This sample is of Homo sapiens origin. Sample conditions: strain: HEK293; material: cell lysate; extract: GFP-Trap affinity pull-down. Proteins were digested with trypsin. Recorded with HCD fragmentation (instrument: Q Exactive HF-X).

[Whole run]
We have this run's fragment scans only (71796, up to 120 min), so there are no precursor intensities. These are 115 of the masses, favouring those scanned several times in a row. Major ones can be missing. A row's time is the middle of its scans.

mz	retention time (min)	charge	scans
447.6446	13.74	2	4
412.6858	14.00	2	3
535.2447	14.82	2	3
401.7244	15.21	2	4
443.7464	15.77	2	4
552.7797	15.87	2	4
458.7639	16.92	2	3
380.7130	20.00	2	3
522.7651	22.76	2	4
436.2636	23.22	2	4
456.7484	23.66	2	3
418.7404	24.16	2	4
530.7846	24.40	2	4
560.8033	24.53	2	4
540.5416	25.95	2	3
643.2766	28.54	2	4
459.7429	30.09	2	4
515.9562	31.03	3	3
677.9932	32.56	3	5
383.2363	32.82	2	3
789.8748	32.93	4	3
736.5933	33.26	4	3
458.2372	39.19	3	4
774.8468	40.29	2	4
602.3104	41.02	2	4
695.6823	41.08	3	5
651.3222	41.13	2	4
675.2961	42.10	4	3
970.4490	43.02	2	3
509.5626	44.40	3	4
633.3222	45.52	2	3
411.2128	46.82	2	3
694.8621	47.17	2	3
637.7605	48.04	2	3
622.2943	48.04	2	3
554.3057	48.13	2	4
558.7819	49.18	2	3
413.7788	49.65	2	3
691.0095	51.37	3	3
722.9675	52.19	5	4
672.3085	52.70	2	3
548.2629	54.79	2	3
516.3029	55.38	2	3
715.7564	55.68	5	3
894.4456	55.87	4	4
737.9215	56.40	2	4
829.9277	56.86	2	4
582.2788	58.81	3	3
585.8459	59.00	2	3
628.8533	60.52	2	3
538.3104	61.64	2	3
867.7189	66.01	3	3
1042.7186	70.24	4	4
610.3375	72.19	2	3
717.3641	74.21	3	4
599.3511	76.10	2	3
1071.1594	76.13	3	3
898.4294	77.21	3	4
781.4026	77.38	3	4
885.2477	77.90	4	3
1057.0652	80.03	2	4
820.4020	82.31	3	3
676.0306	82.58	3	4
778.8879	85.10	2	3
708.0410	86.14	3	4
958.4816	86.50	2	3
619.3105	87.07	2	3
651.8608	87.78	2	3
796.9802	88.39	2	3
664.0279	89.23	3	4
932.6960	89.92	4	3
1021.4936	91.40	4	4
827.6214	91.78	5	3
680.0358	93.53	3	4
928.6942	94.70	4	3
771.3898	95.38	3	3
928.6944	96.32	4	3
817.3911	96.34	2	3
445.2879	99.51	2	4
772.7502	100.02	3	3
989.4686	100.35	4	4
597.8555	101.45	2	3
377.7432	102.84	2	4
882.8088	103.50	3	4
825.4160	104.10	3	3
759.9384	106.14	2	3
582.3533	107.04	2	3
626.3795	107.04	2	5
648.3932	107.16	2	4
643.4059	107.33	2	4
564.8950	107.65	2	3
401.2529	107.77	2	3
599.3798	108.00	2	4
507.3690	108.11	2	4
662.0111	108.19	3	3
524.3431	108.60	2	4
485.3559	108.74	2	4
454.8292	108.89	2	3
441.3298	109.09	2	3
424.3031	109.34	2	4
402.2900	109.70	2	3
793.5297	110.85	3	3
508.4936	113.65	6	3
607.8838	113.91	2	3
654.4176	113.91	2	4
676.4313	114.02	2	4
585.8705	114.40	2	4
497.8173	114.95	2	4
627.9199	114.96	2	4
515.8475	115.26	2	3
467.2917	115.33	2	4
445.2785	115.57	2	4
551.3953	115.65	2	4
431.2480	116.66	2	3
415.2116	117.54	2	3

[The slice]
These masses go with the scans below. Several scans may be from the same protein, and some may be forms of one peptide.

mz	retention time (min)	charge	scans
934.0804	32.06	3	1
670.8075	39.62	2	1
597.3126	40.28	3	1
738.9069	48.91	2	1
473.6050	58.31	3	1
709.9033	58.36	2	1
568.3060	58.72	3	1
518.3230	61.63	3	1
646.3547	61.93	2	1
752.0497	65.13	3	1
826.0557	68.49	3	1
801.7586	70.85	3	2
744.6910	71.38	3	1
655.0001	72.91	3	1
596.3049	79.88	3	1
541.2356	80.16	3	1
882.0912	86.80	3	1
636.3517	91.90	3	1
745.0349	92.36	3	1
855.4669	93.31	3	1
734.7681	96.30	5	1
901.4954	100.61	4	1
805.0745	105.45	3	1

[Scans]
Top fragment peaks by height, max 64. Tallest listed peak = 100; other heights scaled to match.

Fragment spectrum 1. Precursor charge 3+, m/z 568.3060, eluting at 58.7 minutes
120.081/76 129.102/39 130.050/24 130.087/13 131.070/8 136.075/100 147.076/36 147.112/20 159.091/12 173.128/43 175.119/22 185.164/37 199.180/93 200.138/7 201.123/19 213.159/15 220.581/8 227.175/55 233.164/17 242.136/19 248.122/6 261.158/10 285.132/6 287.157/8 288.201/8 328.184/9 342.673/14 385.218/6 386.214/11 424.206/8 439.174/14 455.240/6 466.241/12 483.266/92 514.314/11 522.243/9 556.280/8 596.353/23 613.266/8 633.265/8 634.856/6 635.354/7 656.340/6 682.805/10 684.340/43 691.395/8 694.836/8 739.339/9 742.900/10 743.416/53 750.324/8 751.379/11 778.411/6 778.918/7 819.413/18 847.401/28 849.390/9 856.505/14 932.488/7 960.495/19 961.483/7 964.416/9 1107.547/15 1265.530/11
Matched peaks:
| m/z | ion |
|---|---|
| 175.119 | y1 +R |
| 386.214 | y3 +PN |
| 483.266 | y4 +P |
| 242.136 | y4^2 |
| 596.353 | y5 +L |
| 743.416 | y6 +F |
| 856.505 | y7 +L |
| 385.218 | b3 +RLD |
| 556.280 | b5 +GN |
| 684.340 | b6 +Q |
| 342.673 | b6^2 |
| 847.401 | b7 +Y |
| 424.206 | b7^2 |
| 960.495 | b8 +L |
| 1107.547 | b9 +F |
| 466.241 | y4-NH3 |
| 656.340 | a6 |
| 819.413 | a7 |
| 932.488 | a8 |
| 233.164 | int. LF-CO |
| 261.158 | int. LF |
| 120.081 | imm F |
| 136.075 | imm Y |
First choice: RLDGNQYLFLPPNR
Confidence in the match: high
Could also be: none in contention

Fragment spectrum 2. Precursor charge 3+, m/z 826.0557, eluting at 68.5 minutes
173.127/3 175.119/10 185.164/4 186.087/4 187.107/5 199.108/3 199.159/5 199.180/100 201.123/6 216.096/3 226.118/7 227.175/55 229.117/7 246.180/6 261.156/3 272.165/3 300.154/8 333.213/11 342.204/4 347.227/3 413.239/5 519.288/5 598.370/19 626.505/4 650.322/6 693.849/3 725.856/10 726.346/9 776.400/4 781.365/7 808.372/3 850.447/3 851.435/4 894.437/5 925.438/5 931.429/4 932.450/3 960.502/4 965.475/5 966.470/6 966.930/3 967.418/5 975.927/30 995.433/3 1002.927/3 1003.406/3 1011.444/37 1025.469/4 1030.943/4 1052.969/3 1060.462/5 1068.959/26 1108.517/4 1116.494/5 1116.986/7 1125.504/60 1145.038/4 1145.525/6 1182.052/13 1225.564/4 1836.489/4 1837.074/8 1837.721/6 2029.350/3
Matched peaks:
| m/z | ion |
|---|---|
| 246.180 | y2 +VK |
| 333.213 | y3 +S |
| 519.288 | y4 +W |
| 925.438 | y8 |
| 975.927 | y18^2 |
| 1011.444 | y19^2 +A |
| 1068.959 | y20^2 +D |
| 1125.504 | y21^2 +L |
| 1182.052 | y22^2 +L |
| 227.175 | b2 +IL |
| 966.930 | y18-H2O^2 |
| 967.418 | y18-NH3^2 |
| 1002.927 | y19-NH3^2 |
| 1060.462 | y20-NH3^2 |
| 1116.494 | y21-H2O^2 |
| 1116.986 | y21-NH3^2 |
| 199.180 | a2 |
| 186.087 | int. GQ |
| 187.107 | int. SV |
| 201.123 | int. LD-CO |
| 229.117 | int. LD |
| 300.154 | int. LDA |
| 342.204 | int. LLD |
| 413.239 | int. LLDA |
First choice: ILLDAPCS(-h2o)GM(ox)GQRPNMACTWSVK
Confidence in the match: very low
Could also be: ILLDAPCS(-h2o)GMGQRPNM(ox)ACTWSVK (very low)
Positional isomers that this scan does not fully resolve.

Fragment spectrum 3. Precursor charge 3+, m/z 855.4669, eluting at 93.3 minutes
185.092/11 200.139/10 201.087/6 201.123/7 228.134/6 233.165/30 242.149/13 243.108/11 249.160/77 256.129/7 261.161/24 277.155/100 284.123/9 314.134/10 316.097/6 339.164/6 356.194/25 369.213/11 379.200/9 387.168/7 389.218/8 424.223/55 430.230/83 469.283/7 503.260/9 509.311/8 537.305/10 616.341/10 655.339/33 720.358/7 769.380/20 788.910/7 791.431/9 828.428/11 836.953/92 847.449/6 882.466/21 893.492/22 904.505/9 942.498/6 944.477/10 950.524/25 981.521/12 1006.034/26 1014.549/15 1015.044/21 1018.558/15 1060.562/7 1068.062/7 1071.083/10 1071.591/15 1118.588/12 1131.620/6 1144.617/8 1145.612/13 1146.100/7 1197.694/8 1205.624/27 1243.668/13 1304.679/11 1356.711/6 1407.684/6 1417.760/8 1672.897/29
Matched peaks:
| m/z | ion |
|---|---|
| 430.230 | y4 |
| 655.339 | y6 +PQ |
| 769.380 | y7 +N |
| 882.466 | y8 +L |
| 981.521 | y9 +V |
| 1118.588 | y10 +H |
| 1205.624 | y11 +S |
| 1304.679 | y12 +V |
| 1417.760 | y13 +L |
| 1672.897 | y16 +PSA |
| 836.953 | y16^2 |
| 893.492 | y17^2 +L |
| 950.524 | y18^2 +N |
| 1014.549 | y19^2 +Q |
| 1071.083 | y20^2 +L |
| 1144.617 | y21^2 +F |
| 277.155 | b2 +YL |
| 424.223 | b3 +F |
| 537.305 | b4 +L |
| 828.428 | y16-NH3^2 |
| 1006.034 | y19-NH3^2 |
| 1243.668 | b11-NH3 |
| 249.160 | a2 |
| 509.311 | a4 |
| 185.092 | int. PS |
| 200.139 | int. NL-CO |
| 228.134 | int. NL |
| 233.165 | int. LF-CO |
| 242.149 | int. LQ |
| 243.108 | int. QN |
| 256.129 | int. PSA |
| 261.161 | int. LF |
| 284.123 | int. PGE |
| 356.194 | int. LQN |
| 369.213 | int. LPSA |
| 389.218 | int. FLQ |
| 503.260 | int. FLQN |
| 1015.044 | y19^2 13C |
| 1071.591 | y20^2 13C |
First choice: YLFLQNLPSALVSHVLNPQPGEK
Confidence in the match: high
Could also be: none in contention

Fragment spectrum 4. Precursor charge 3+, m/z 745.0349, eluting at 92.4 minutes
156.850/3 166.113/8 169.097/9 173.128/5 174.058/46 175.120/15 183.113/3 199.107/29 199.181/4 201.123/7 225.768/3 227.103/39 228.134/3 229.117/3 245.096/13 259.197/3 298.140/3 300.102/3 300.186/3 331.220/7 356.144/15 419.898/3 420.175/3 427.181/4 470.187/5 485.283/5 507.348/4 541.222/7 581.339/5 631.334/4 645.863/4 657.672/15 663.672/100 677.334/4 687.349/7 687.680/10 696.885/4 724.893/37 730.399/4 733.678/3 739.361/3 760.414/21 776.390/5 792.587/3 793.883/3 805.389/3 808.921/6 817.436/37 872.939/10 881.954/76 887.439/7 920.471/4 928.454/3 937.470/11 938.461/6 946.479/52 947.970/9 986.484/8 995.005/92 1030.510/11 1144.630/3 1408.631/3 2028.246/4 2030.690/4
Matched peaks:
| m/z | ion |
|---|---|
| 175.120 | y1 +R |
| 331.220 | y2 +R |
| 166.113 | y2^2 |
| 581.339 | y9^2 |
| 645.863 | y10^2 +E |
| 724.893 | y12^2 +GT |
| 760.414 | y13^2 +A |
| 817.436 | y14^2 +N |
| 881.954 | y15^2 +E |
| 946.479 | y16^2 +E |
| 995.005 | y17^2 +P |
| 663.672 | y17^3 |
| 687.349 | y18^3 +A |
| 174.058 | b1 +(ac)-M |
| 245.096 | b2 +A |
| 677.334 | y5-NH3 |
| 805.389 | y6-NH3 |
| 808.921 | y14-NH3^2 |
| 937.470 | y16-H2O^2 |
| 986.484 | y17-NH3^2 |
| 739.361 | parent-NH3^3 |
| 169.097 | int. AP |
| 199.107 | int. PE-CO |
| 227.103 | int. PE |
| 298.140 | int. APE |
| 356.144 | int. PEE |
| 427.181 | int. APEE |
| 470.187 | int. PEEN |
| 541.222 | int. PEENA |
| 687.680 | y18^3 13C |
First choice: (ac)-MAPEENAGTELLLQSFERR
Confidence in the match: high
Could also be: none in contention

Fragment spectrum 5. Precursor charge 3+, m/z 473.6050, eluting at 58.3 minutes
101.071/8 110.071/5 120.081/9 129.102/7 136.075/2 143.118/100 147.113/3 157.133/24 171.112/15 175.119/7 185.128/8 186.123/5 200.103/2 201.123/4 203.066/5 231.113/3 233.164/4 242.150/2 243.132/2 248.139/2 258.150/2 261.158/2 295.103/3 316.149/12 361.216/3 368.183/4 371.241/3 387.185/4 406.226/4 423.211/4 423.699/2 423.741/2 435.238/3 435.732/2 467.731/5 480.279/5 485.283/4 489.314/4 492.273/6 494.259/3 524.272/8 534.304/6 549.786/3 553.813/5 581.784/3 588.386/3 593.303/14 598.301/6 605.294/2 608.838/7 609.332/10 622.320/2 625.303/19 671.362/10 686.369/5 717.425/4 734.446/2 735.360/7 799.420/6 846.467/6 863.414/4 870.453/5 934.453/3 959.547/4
Matched peaks:
| m/z | ion |
|---|---|
| 175.119 | y1 +R |
| 361.216 | y3 +VS |
| 489.314 | y4 +K |
| 588.386 | y5 +V |
| 717.425 | y6 +E |
| 846.467 | y7 +E |
| 423.741 | y7^2 |
| 959.547 | y8 +L |
| 480.279 | y8^2 |
| 553.813 | y9^2 +F |
| 185.128 | b2 +AL |
| 608.838 | y10-H2O^2 |
| 609.332 | y10-NH3^2 |
| 157.133 | a2 |
| 101.071 | imm Q |
| 120.081 | imm F |
First choice: ALQFLEEVKVSR
Confidence in the match: high
Could also be: none in contention
Likely also present: GISDLAQHYLM(ox)R (3+, m/z 473.91): b2 171.112, y3 435.238, y4 598.301, y5 735.360, y6 863.414, y7 934.453

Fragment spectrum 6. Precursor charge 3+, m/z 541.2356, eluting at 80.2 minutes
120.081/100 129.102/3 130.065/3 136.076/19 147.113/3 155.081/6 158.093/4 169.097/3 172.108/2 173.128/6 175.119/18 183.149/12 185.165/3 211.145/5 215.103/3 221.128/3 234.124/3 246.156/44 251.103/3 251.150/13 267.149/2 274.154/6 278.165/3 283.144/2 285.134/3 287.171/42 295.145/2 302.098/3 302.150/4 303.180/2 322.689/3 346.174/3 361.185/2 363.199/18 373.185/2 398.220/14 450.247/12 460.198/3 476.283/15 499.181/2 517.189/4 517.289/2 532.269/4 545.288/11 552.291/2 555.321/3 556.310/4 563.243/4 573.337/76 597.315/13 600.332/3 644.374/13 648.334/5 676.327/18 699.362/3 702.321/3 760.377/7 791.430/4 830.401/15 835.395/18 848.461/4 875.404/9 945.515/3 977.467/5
Matched peaks:
| m/z | ion |
|---|---|
| 175.119 | y1 +R |
| 303.180 | y2 +Q |
| 450.247 | y3 +F |
| 597.315 | y4 +F |
| 760.377 | y5 +Y |
| 875.404 | y6 +D |
| 517.189 | b5 |
| 158.093 | y1-NH3 |
| 499.181 | b5-H2O |
| 302.098 | int. DDA |
| 120.081 | imm F |
| 136.076 | imm Y |
First choice: SQDDAMVDYFFQR
Confidence in the match: high
Could also be: none in contention

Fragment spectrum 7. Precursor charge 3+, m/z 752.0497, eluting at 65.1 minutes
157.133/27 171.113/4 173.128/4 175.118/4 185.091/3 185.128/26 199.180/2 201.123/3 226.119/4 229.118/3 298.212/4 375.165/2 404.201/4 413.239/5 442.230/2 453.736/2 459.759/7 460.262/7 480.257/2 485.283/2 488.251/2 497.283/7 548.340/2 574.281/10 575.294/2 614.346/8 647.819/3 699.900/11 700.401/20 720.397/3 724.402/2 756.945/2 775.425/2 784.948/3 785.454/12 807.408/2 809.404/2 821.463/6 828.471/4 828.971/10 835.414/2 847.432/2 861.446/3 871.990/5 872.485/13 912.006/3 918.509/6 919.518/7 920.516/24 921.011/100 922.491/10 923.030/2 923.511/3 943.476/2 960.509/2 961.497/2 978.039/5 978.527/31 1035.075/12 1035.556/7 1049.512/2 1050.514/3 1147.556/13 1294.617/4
Matched peaks:
| m/z | ion |
|---|---|
| 548.340 | y5 |
| 720.397 | y7 +GD |
| 835.414 | y8 +D |
| 1050.514 | y10 +QS |
| 1147.556 | y11 +P |
| 574.281 | y11^2 |
| 1294.617 | y12 +F |
| 647.819 | y12^2 |
| 171.113 | b2 +IG |
| 861.446 | b8 |
| 960.509 | b9 +V |
| 809.404 | y15-H2O^2 |
| 488.251 | b5-H2O |
| 943.476 | b9-NH3 |
First choice: IGSFTIQNVFPQSDGDSSKVK
Confidence in the match: fairly high
Could also be: none in contention

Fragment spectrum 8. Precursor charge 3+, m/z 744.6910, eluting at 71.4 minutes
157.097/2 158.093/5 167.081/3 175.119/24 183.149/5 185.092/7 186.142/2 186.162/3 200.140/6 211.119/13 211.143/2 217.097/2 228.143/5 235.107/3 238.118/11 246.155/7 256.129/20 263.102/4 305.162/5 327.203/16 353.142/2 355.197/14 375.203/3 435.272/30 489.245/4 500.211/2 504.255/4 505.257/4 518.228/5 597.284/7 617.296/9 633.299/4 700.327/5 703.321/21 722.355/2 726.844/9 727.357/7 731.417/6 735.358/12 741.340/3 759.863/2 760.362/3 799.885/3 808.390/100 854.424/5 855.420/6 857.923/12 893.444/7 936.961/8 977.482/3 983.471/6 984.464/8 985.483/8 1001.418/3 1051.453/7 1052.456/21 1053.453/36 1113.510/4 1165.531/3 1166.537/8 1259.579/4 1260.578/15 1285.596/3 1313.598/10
Matched peaks:
| m/z | ion |
|---|---|
| 175.119 | y1 +R |
| 246.155 | y2 +A |
| 375.203 | y3 +E |
| 731.417 | y6 +SLR |
| 977.482 | y8 +MD |
| 489.245 | y8^2 |
| 597.284 | y10^2 +TD |
| 703.321 | y12^2 +PD |
| 759.863 | y13^2 +L |
| 808.390 | y14^2 +P |
| 857.923 | y15^2 +V |
| 893.444 | y16^2 +A |
| 936.961 | y17^2 +S |
| 985.483 | y18^2 +P |
| 263.102 | b2 +FD |
| 518.228 | b5 +PSA |
| 617.296 | b6 +V |
| 158.093 | y1-NH3 |
| 799.885 | y14-NH3^2 |
| 500.211 | b5-H2O |
| 235.107 | a2 |
| 157.097 | int. PS-CO |
| 167.081 | int. PS-H2O |
| 183.149 | int. PL-CO |
| 185.092 | int. PS |
| 211.143 | int. PL |
| 238.118 | int. PSA-H2O |
| 256.129 | int. PSA |
| 355.197 | int. PSAV |
| 760.362 | y13^2 13C |
First choice: FDPSAVPLPDTDMDSLREAR
Confidence in the match: high
Could also be: none in contention
Likely also present: ARFEELCSDLFR (2+, m/z 743.36): b2 228.143, y3 435.272, b4 504.255, b5 633.299, b9 1051.453

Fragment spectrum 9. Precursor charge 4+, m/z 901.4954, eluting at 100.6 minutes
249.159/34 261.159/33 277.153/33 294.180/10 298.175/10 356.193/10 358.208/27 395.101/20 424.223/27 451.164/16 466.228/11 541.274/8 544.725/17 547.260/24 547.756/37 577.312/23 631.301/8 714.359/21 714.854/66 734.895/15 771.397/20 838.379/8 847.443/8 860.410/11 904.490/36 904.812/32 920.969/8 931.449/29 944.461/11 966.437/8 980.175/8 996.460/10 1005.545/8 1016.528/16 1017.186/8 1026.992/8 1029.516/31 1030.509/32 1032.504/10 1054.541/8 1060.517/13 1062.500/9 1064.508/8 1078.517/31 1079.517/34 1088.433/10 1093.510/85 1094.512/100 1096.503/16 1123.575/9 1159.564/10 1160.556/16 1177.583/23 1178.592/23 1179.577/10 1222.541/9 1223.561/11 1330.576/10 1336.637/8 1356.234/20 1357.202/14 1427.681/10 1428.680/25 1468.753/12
Against scan 3, this peptide measures about 1038.57 Da heavier. The peaks in common include scan 3's b2 and b3. Shifted by that mass, divided by the ion's charge: that scan's y16^2 to 1356.234 (y27^2 here).
Matched peaks:
| m/z | ion |
|---|---|
| 261.159 | y3 +GGK |
| 358.208 | y4 +P |
| 734.895 | y15^2 |
| 847.443 | y17^2 +PQ |
| 904.490 | y18^2 +N |
| 1356.234 | y27^2 |
| 277.153 | b2 +YL |
| 424.223 | b3 +F |
| 249.159 | a2 |
First choice: YLFLQNLPSALVSHVLNPQPGEKILDLCAAPGGK
Confidence in the match: low
Could also be: none in contention

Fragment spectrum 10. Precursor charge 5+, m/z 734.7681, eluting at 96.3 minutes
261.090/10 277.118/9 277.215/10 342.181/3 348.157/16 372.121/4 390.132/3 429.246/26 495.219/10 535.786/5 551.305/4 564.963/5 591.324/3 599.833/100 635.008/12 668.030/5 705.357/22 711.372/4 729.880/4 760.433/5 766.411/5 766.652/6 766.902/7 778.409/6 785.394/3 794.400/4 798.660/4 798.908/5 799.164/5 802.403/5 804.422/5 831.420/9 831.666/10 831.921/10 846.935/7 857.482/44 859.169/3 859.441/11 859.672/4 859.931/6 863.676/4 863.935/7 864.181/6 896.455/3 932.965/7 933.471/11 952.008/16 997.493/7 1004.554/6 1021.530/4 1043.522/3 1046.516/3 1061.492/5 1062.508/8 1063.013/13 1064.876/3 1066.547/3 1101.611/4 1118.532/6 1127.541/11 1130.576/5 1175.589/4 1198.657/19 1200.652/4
Matched peaks:
| m/z | ion |
|---|---|
| 760.433 | y6 |
| 857.482 | y7 +P |
| 429.246 | y7^2 |
| 1004.554 | y8 +F |
| 1101.611 | y9 +P |
| 551.305 | y9^2 |
| 1198.657 | y10 +P |
| 599.833 | y10^2 |
| 778.409 | y13^2 +IED |
| 846.935 | y14^2 +H |
| 564.963 | y14^3 |
| 952.008 | y16^2 +PI |
| 635.008 | y16^3 |
| 668.030 | y17^3 +V |
| 1130.576 | y19^2 +EE |
| 1021.530 | y26^3 |
| 348.157 | b3 +AFE |
| 591.324 | y10-NH3^2 |
| 261.090 | int. EM |
| 277.118 | int. FE |
| 342.181 | int. PPF |
| 372.121 | int. EME-H2O |
| 390.132 | int. EME |
| 495.219 | int. HIED |
| 705.357 | int. PIHIED |
First choice: AFEMEFDLDKALEEVPIHIEDPPFPSLRQEK
Confidence in the match: fairly high
Could also be: none in contention

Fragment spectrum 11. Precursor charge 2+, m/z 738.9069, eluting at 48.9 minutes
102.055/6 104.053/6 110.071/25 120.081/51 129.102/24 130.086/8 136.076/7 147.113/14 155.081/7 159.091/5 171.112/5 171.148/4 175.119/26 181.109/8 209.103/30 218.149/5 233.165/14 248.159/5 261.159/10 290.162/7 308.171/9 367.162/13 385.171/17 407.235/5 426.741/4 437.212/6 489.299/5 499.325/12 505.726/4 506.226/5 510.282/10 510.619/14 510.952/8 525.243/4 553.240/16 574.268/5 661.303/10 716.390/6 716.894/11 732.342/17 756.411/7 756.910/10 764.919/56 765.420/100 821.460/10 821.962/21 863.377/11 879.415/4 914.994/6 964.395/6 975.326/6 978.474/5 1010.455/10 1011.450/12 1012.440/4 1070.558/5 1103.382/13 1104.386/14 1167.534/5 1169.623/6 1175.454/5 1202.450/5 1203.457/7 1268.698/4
Matched peaks:
| m/z | ion |
|---|---|
| 147.113 | y1 +K |
| 218.149 | y2 +A |
| 499.325 | y5 +PLA |
| 1070.558 | y10 |
| 1169.623 | y11 +V |
| 1268.698 | y12 +V |
| 209.103 | b2 +HA |
| 308.171 | b3 +V |
| 407.235 | b4 +V |
| 879.415 | b8 |
| 978.474 | b9 +V |
| 129.102 | y1-H2O |
| 130.086 | y1-NH3 |
| 290.162 | b3-H2O |
| 181.109 | a2 |
| 102.055 | imm E |
| 110.071 | imm H |
First choice: HAVVEVEDVPLAAK
Confidence in the match: high
Could also be: none in contention

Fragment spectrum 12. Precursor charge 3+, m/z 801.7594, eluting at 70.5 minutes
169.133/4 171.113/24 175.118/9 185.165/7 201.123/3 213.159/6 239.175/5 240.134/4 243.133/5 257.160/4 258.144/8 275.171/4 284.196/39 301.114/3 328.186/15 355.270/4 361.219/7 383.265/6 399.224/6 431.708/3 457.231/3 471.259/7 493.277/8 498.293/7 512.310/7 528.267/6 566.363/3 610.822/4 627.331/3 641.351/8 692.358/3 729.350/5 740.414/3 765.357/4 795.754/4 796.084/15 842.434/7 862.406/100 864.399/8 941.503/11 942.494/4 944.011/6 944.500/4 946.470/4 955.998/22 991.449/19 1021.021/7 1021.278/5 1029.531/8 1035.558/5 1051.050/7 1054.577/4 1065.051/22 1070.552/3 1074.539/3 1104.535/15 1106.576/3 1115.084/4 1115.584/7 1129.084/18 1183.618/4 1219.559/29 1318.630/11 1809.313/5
Matched peaks:
| m/z | ion |
|---|---|
| 275.171 | y2 +QK |
| 493.277 | y4 +FA |
| 1035.558 | y9 |
| 610.822 | y11^2 +NA |
| 729.350 | b6 |
| 842.434 | b7 +L |
| 941.503 | b8 +V |
| 1054.577 | b9 +L |
| 1183.618 | b10 +E |
| 955.998 | b17^2 |
| 1029.531 | b18^2 +F |
| 1065.051 | b19^2 +A |
| 1129.084 | b20^2 +Q |
| 257.160 | y2-H2O |
| 258.144 | y2-NH3 |
| 1021.021 | b18-NH3^2 |
| 795.754 | parent-H2O^3 |
| 796.084 | parent-NH3^3 |
First choice: SNRLEELVLENAGLRTDFAQK
Confidence in the match: high
Could also be: none in contention
Likely also present: AVLVDLEPGTMDSVR (2+, m/z 801.41): b2 171.113, y1 175.118, b3 284.196, y3 361.219, b4 383.265, b5 498.293, b7 740.414, y7 765.357, y8 862.406, y9 991.449, y10 1104.535, y11 1219.559, y12 1318.630

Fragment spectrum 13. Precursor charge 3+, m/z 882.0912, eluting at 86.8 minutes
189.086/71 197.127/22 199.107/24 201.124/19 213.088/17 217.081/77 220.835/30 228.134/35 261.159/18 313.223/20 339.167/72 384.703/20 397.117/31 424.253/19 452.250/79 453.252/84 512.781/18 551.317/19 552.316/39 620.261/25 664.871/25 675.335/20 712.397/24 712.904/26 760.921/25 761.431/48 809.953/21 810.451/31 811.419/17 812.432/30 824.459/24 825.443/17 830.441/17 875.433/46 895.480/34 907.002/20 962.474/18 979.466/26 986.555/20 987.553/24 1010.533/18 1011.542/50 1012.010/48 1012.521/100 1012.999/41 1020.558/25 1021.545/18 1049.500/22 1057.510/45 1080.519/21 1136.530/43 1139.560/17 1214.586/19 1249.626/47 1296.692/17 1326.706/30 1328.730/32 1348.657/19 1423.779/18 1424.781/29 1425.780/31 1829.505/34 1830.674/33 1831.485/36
Matched peaks:
| m/z | ion |
|---|---|
| 875.433 | y8 |
| 962.474 | y9 +S |
| 1049.500 | y10 +S |
| 1136.530 | y11 +S |
| 1249.626 | y12 +L |
| 1348.657 | y13 +V |
| 979.466 | y18^2 |
| 1057.510 | y20^2 +GV |
| 1214.586 | y24^2 |
| 217.081 | b2 +SE |
| 189.086 | a2 |
| 228.134 | int. GGL |
First choice: SESGGLGVSMVEYVLSSSPGDSCLRK
Confidence in the match: fairly high
Could also be: none in contention

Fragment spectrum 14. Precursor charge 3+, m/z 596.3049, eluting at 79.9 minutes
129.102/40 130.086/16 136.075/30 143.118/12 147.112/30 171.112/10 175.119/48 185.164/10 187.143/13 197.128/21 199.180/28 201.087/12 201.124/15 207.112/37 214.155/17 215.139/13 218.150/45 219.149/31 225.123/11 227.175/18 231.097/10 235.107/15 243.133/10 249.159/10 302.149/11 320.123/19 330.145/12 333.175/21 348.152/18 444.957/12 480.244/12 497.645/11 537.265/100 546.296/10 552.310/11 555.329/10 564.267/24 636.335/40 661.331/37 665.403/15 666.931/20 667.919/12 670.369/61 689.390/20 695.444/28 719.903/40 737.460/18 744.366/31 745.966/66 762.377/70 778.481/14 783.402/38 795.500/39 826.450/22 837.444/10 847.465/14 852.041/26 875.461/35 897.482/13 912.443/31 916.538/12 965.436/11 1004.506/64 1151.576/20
Matched peaks:
| m/z | ion |
|---|---|
| 147.112 | y1 +K |
| 218.150 | y2 +A |
| 333.175 | y3 +D |
| 480.244 | y4 +F |
| 537.265 | y5 +G |
| 636.335 | y6 +V |
| 783.402 | y7 +F |
| 912.443 | y8 +E |
| 661.331 | b5 |
| 762.377 | b6 +T |
| 875.461 | b7 +L |
| 1004.506 | b8 +E |
| 1151.576 | b9 +F |
| 129.102 | y1-H2O |
| 130.086 | y1-NH3 |
| 201.124 | y2-NH3 |
| 744.366 | b6-H2O |
| 847.465 | a7 |
| 320.123 | int. GFD |
First choice: LRFEDTLEFVGFDAK
Confidence in the match: high
Could also be: none in contention

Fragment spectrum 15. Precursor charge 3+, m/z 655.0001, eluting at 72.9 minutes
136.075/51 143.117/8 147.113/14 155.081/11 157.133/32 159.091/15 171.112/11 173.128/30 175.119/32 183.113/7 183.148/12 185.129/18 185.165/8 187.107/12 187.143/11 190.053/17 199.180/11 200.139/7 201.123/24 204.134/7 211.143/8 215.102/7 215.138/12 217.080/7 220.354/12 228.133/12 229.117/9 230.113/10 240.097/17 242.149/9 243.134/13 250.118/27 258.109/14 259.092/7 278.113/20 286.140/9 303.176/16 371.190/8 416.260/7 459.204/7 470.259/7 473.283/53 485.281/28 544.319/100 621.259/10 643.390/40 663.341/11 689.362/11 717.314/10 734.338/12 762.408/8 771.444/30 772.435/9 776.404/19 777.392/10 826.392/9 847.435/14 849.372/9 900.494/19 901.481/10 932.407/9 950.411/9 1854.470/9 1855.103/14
Matched peaks:
| m/z | ion |
|---|---|
| 175.119 | y1 +R |
| 303.176 | y2 +Q |
| 416.260 | y3 +I |
| 473.283 | y4 +G |
| 544.319 | y5 +A |
| 643.390 | y6 +V |
| 771.444 | y7 +Q |
| 900.494 | y8 +E |
| 278.113 | b2 +NY |
| 621.259 | b5 +TQN |
| 734.338 | b6 +I |
| 849.372 | b7 +D |
| 950.411 | b8 +T |
| 717.314 | b6-NH3 |
| 932.407 | b8-H2O |
| 250.118 | a2 |
| 143.117 | int. VA-CO |
| 171.112 | int. VA |
| 187.143 | int. TL-CO |
| 200.139 | int. NI-CO |
| 201.123 | int. ID-CO |
| 215.138 | int. TL |
| 217.080 | int. DT |
| 228.133 | int. NI |
| 229.117 | int. ID |
| 230.113 | int. TQ |
| 240.097 | int. EQ-H2O |
| 242.149 | int. IQ |
| 243.134 | int. LE |
| 258.109 | int. EQ |
| 371.190 | int. LEQ |
| 459.204 | int. DTLE |
| 470.259 | int. LEQV |
| 136.075 | imm Y |
First choice: NYTQNIDTLEQVAGIQR
Confidence in the match: high
Could also be: none in contention

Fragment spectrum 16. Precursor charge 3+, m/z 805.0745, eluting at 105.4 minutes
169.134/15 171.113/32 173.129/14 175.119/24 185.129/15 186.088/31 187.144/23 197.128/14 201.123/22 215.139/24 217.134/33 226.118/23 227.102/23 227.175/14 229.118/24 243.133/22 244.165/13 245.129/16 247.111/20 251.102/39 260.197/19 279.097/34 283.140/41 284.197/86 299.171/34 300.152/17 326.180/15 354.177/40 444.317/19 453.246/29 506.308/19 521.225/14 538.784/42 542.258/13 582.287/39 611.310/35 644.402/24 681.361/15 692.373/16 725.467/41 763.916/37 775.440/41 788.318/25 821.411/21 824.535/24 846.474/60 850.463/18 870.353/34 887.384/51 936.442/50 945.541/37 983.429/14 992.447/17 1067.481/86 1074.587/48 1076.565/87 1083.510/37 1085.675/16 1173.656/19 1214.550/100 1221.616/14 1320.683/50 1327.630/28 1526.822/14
Matched peaks:
| m/z | ion |
|---|---|
| 260.197 | y2 +IK |
| 187.144 | y3^2 +L |
| 444.317 | y4 +A |
| 644.402 | y6 +AE |
| 775.440 | y7 +M |
| 846.474 | y8 +A |
| 945.541 | y9 +V |
| 1074.587 | y10 +E |
| 1173.656 | y11 +V |
| 1526.822 | y16 |
| 763.916 | y16^2 |
| 186.088 | b2 +NA |
| 299.171 | b3 +I |
| 788.318 | b8 |
| 226.118 | int. PGA |
| 283.140 | int. PGAG |
| 354.177 | int. PGAGA |
| 453.246 | int. PGAGAV |
First choice: NAIDDGCVVPGAGAVEVAMAEALIK
Confidence in the match: high
Could also be: none in contention

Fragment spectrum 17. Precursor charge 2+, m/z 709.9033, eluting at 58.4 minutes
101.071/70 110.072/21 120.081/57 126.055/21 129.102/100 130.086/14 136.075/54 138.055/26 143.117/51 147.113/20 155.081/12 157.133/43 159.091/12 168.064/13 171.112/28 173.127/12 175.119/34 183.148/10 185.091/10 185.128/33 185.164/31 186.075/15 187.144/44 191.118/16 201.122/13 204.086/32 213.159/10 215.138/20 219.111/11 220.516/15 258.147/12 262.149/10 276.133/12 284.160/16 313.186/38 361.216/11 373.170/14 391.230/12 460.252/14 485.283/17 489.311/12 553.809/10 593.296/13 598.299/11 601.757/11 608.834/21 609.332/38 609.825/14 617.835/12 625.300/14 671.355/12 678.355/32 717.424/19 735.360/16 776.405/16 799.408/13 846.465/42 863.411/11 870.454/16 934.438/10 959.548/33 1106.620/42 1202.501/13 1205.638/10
Same neutral mass as scan 5, at another charge and at about the same time. Shared peaks include that scan's b2, y1, y3, y4, y6, y7, y8 and y9^2.
Matched peaks:
| m/z | ion |
|---|---|
| 175.119 | y1 +R |
| 262.149 | y2 +S |
| 361.216 | y3 +V |
| 489.311 | y4 +K |
| 717.424 | y6 +EV |
| 846.465 | y7 +E |
| 959.548 | y8 +L |
| 1106.620 | y9 +F |
| 553.809 | y9^2 |
| 617.835 | y10^2 +Q |
| 185.128 | b2 +AL |
| 313.186 | b3 +Q |
| 460.252 | b4 +F |
| 608.834 | y10-H2O^2 |
| 609.332 | y10-NH3^2 |
| 157.133 | a2 |
| 101.071 | imm Q |
| 120.081 | imm F |
First choice: ALQFLEEVKVSR
Confidence in the match: high
Could also be: none in contention
Likely also present: GISDLAQHYLM(ox)R (2+, m/z 710.36): b2 171.112, b4 373.170, y4 598.299, y5 735.360, y6 863.411

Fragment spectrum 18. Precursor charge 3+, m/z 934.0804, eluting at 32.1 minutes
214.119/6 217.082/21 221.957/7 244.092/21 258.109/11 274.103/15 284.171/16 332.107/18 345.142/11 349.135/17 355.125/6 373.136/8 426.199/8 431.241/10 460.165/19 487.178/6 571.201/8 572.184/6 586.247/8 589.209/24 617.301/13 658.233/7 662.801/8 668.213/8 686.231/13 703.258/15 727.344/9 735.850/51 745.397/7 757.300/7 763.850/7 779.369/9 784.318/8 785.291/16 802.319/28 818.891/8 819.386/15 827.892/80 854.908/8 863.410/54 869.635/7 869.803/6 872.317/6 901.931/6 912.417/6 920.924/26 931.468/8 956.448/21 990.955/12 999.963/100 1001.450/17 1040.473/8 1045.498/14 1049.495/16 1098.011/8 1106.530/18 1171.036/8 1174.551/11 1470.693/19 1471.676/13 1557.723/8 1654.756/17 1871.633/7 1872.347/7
Matched peaks:
| m/z | ion |
|---|---|
| 284.171 | y2 +HK |
| 431.241 | y3 +F |
| 617.301 | y5 +GE |
| 745.397 | y6 +K |
| 931.468 | y8 +GE |
| 1045.498 | y9 +N |
| 1174.551 | y10 +E |
| 1470.693 | y13 +PAQ |
| 735.850 | y13^2 |
| 1557.723 | y14 +S |
| 779.369 | y14^2 |
| 827.892 | y15^2 +P |
| 863.410 | y16^2 +A |
| 920.924 | y17^2 +D |
| 956.448 | y18^2 +A |
| 999.963 | y19^2 +S |
| 1049.495 | y20^2 +V |
| 1171.036 | y22^2 +EN |
| 217.082 | b2 +TD |
| 332.107 | b3 +D |
| 460.165 | b4 +Q |
| 589.209 | b5 +E |
| 703.258 | b6 +N |
| 802.319 | b7 +V |
| 727.344 | y13-NH3^2 |
| 818.891 | y15-H2O^2 |
| 819.386 | y15-NH3^2 |
| 854.908 | y16-NH3^2 |
| 912.417 | y17-NH3^2 |
| 990.955 | y19-H2O^2 |
| 1098.011 | y21-NH3^2 |
| 571.201 | b5-H2O |
| 572.184 | b5-NH3 |
| 686.231 | b6-NH3 |
| 784.318 | b7-H2O |
| 785.291 | b7-NH3 |
| 872.317 | b8-NH3 |
| 214.119 | int. NV |
| 244.092 | int. DQ |
| 258.109 | int. QE |
| 274.103 | int. SAD |
| 345.142 | int. SADA |
| 355.125 | int. DQE-H2O |
| 373.136 | int. DQE |
| 426.199 | int. PAQE |
| 487.178 | int. DQEN |
First choice: TDDQENVSADAPSPAQENGEKGEFHK
Confidence in the match: high
Could also be: none in contention

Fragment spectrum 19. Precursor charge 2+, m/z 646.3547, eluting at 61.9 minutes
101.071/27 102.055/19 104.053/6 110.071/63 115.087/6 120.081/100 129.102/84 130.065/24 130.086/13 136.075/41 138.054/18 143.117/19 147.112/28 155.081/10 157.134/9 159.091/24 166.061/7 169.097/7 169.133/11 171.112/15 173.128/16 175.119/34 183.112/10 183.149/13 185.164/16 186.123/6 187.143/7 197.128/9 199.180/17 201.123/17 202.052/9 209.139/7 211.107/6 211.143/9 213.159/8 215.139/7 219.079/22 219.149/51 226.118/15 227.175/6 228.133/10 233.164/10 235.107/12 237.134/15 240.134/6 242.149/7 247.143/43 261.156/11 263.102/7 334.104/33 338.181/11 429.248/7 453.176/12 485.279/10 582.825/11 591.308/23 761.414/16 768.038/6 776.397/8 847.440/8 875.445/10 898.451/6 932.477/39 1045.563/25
Matched peaks:
| m/z | ion |
|---|---|
| 175.119 | y1 +R |
| 591.308 | y5 |
| 761.414 | y7 +GI |
| 932.477 | y9 +GN |
| 1045.563 | y10 +L |
| 247.143 | b2 +VF |
| 219.149 | a2 |
| 102.055 | imm E |
| 120.081 | imm F |
First choice: VFLGNGISELSR
Confidence in the match: high
Could also be: none in contention

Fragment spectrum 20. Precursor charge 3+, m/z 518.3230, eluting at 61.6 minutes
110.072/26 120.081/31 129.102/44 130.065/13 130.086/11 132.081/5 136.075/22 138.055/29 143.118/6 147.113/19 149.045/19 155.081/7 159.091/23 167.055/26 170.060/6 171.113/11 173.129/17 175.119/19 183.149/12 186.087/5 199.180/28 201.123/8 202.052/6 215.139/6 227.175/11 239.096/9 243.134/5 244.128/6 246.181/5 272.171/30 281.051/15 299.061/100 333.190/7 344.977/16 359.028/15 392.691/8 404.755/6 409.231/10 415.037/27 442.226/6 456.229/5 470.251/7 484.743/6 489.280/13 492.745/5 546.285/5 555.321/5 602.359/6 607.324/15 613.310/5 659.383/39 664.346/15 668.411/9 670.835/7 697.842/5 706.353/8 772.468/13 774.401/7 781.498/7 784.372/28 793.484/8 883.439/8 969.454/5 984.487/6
Matched peaks:
| m/z | ion |
|---|---|
| 175.119 | y1 +R |
| 489.280 | y4 +NSI |
| 602.359 | y5 +L |
| 659.383 | y6 +G |
| 772.468 | y7 +L |
| 555.321 | b5 |
| 668.411 | b6 +L |
| 781.498 | b7 +L |
First choice: IKQNALLLGLNSIR
Confidence in the match: fairly high
Could also be: none in contention
Likely also present: AM(ox)DDGVKELLTVGQEHWK (4+, m/z 518.76): y1 147.113, y2 333.190, y3 470.251, y6 784.372, y7 883.439, y8 984.487

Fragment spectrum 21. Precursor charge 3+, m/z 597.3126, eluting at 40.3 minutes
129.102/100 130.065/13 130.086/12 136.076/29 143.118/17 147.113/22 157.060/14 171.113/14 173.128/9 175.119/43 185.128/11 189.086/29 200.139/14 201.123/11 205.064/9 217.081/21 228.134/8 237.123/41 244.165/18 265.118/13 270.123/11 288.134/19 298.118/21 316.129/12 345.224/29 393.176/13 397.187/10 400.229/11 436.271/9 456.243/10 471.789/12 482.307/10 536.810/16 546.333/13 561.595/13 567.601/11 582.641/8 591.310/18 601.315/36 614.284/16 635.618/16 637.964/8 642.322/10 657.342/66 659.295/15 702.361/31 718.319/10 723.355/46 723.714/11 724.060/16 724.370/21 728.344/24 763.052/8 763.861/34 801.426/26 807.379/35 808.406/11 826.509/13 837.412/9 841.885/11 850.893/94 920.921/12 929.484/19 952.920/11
Matched peaks:
| m/z | ion |
|---|---|
| 175.119 | y1 +R |
| 345.224 | y3 +VA |
| 536.810 | y9^2 |
| 724.370 | y12^2 +EMD |
| 718.319 | b6 |
| 723.355 | b12^2 |
| 808.406 | b14^2 +VA |
| 837.412 | y14-NH3^2 |
| 591.310 | parent-H2O^3 |
First choice: VSREMDRETLIDVAR
Confidence in the match: fairly high
Could also be: none in contention

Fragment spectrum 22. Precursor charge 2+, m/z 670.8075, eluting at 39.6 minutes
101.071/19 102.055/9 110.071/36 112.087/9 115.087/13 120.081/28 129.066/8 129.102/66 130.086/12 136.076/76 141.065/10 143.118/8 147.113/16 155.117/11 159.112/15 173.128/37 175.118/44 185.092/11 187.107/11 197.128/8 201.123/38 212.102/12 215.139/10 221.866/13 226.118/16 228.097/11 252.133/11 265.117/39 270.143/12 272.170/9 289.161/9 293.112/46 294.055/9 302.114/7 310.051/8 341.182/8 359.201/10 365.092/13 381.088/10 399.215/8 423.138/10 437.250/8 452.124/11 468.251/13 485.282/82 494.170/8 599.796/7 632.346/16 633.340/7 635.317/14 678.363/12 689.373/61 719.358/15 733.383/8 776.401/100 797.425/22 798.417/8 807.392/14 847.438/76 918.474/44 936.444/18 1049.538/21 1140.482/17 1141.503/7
Matched peaks: none
First choice: none found

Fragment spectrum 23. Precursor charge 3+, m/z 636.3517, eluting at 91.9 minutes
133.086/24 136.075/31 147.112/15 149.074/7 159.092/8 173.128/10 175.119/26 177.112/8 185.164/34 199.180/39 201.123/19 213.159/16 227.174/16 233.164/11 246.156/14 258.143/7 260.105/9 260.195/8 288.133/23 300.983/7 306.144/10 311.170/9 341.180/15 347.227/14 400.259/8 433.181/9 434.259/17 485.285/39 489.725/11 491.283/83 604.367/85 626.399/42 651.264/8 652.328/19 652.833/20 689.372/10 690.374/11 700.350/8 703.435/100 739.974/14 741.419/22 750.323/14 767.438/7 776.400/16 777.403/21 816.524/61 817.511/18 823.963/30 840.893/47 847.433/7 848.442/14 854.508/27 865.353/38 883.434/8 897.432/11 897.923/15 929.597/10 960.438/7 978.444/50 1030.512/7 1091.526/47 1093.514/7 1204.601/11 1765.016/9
Matched peaks:
| m/z | ion |
|---|---|
| 147.112 | y1 +K |
| 260.195 | y2 +L |
| 347.227 | y3 +S |
| 434.259 | y4 +S |
| 491.283 | y5 +G |
| 604.367 | y6 +I |
| 703.435 | y7 +V |
| 816.524 | y8 +I |
| 929.597 | y9 +L |
| 651.264 | b5 |
| 750.323 | b6 +V |
| 865.353 | b7 +D |
| 433.181 | b7^2 |
| 978.444 | b8 +L |
| 489.725 | b8^2 |
| 1091.526 | b9 +L |
| 1204.601 | b10 +I |
| 960.438 | b8-H2O |
| 173.128 | int. SL-CO |
| 185.164 | int. IV-CO |
| 199.180 | int. LL-CO |
| 201.123 | int. SL |
| 213.159 | int. IV |
| 227.174 | int. LL |
| 258.143 | int. IGS |
| 136.075 | imm Y |
First choice: YDKDEVDLLIVIGSSLK
Confidence in the match: high
Could also be: none in contention

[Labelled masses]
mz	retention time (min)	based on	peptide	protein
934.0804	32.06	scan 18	TDDQENVSADAPSPAQENGEKGEFHK	NARF
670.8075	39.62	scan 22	unknown	-
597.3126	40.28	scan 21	VSREMDRETLIDVAR	CCT6A
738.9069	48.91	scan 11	HAVVEVEDVPLAAK	TAF7L
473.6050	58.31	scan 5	ALQFLEEVKVSR	CCT6A
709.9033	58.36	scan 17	ALQFLEEVKVSR	CCT6A
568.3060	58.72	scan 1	RLDGNQYLFLPPNR	SIRT1
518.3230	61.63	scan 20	IKQNALLLGLNSIR	NSUN6
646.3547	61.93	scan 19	VFLGNGISELSR	NSUN6
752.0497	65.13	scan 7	IGSFTIQNVFPQSDGDSSKVK	HSPA4L
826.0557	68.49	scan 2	ILLDAPCS(-h2o)GM(ox)GQRPNMACTWSVK (only a guess)	NSUN6, if the peptide is right
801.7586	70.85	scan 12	SNRLEELVLENAGLRTDFAQK	CARMIL1
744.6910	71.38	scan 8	FDPSAVPLPDTDMDSLREAR	NSUN6
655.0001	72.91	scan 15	NYTQNIDTLEQVAGIQR	SIRT1
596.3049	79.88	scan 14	LRFEDTLEFVGFDAK	CUL4B
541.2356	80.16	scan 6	SQDDAMVDYFFQR	PUM1
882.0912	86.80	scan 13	SESGGLGVSMVEYVLSSSPGDSCLRK	PUM1
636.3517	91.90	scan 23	YDKDEVDLLIVIGSSLK	SIRT1
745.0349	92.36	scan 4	(ac)-MAPEENAGTELLLQSFERR	EEF2KMT
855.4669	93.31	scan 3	YLFLQNLPSALVSHVLNPQPGEK	NSUN6
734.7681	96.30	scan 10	AFEMEFDLDKALEEVPIHIEDPPFPSLRQEK	CARMIL1
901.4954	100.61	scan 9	YLFLQNLPSALVSHVLNPQPGEKILDLCAAPGGK (uncertain)	NSUN6, if the peptide is right
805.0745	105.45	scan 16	NAIDDGCVVPGAGAVEVAMAEALIK	CCT6A

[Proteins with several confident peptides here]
- Scans 1, 15 and 23: 3 peptides of NAD-dependent protein deacetylase sirtuin-1 (SIRT1, Q96EB6). These scans cover residues 342-358, 428-444 and 636-649 of its 747 residues.
- Scans 3, 8, 19 and 20: 4 peptides of tRNA (cytosine(72)-C(5))-methyltransferase NSUN6 (NSUN6, Q8TEA1). These scans cover residues 170-181, 215-237, 275-288 and 424-443 of its 469 residues. Scans 2 and 9 may belong here too.
- Scans 5, 16, 17 and 21: 3 peptides of T-complex protein 1 subunit zeta (CCT6A, P40227). These scans cover residues 130-153 and 400-424 of its 531 residues.
- Scans 6 and 13: 2 peptides of Pumilio homolog 1 (PUM1, Q14671). These scans cover residues 75-87 and 212-237 of its 1186 residues.
- Scans 10 and 12: 2 peptides of F-actin-uncapping protein LRRC16A (CARMIL1, Q5VZK9). These scans cover residues 245-265 and 935-965 of its 1371 residues.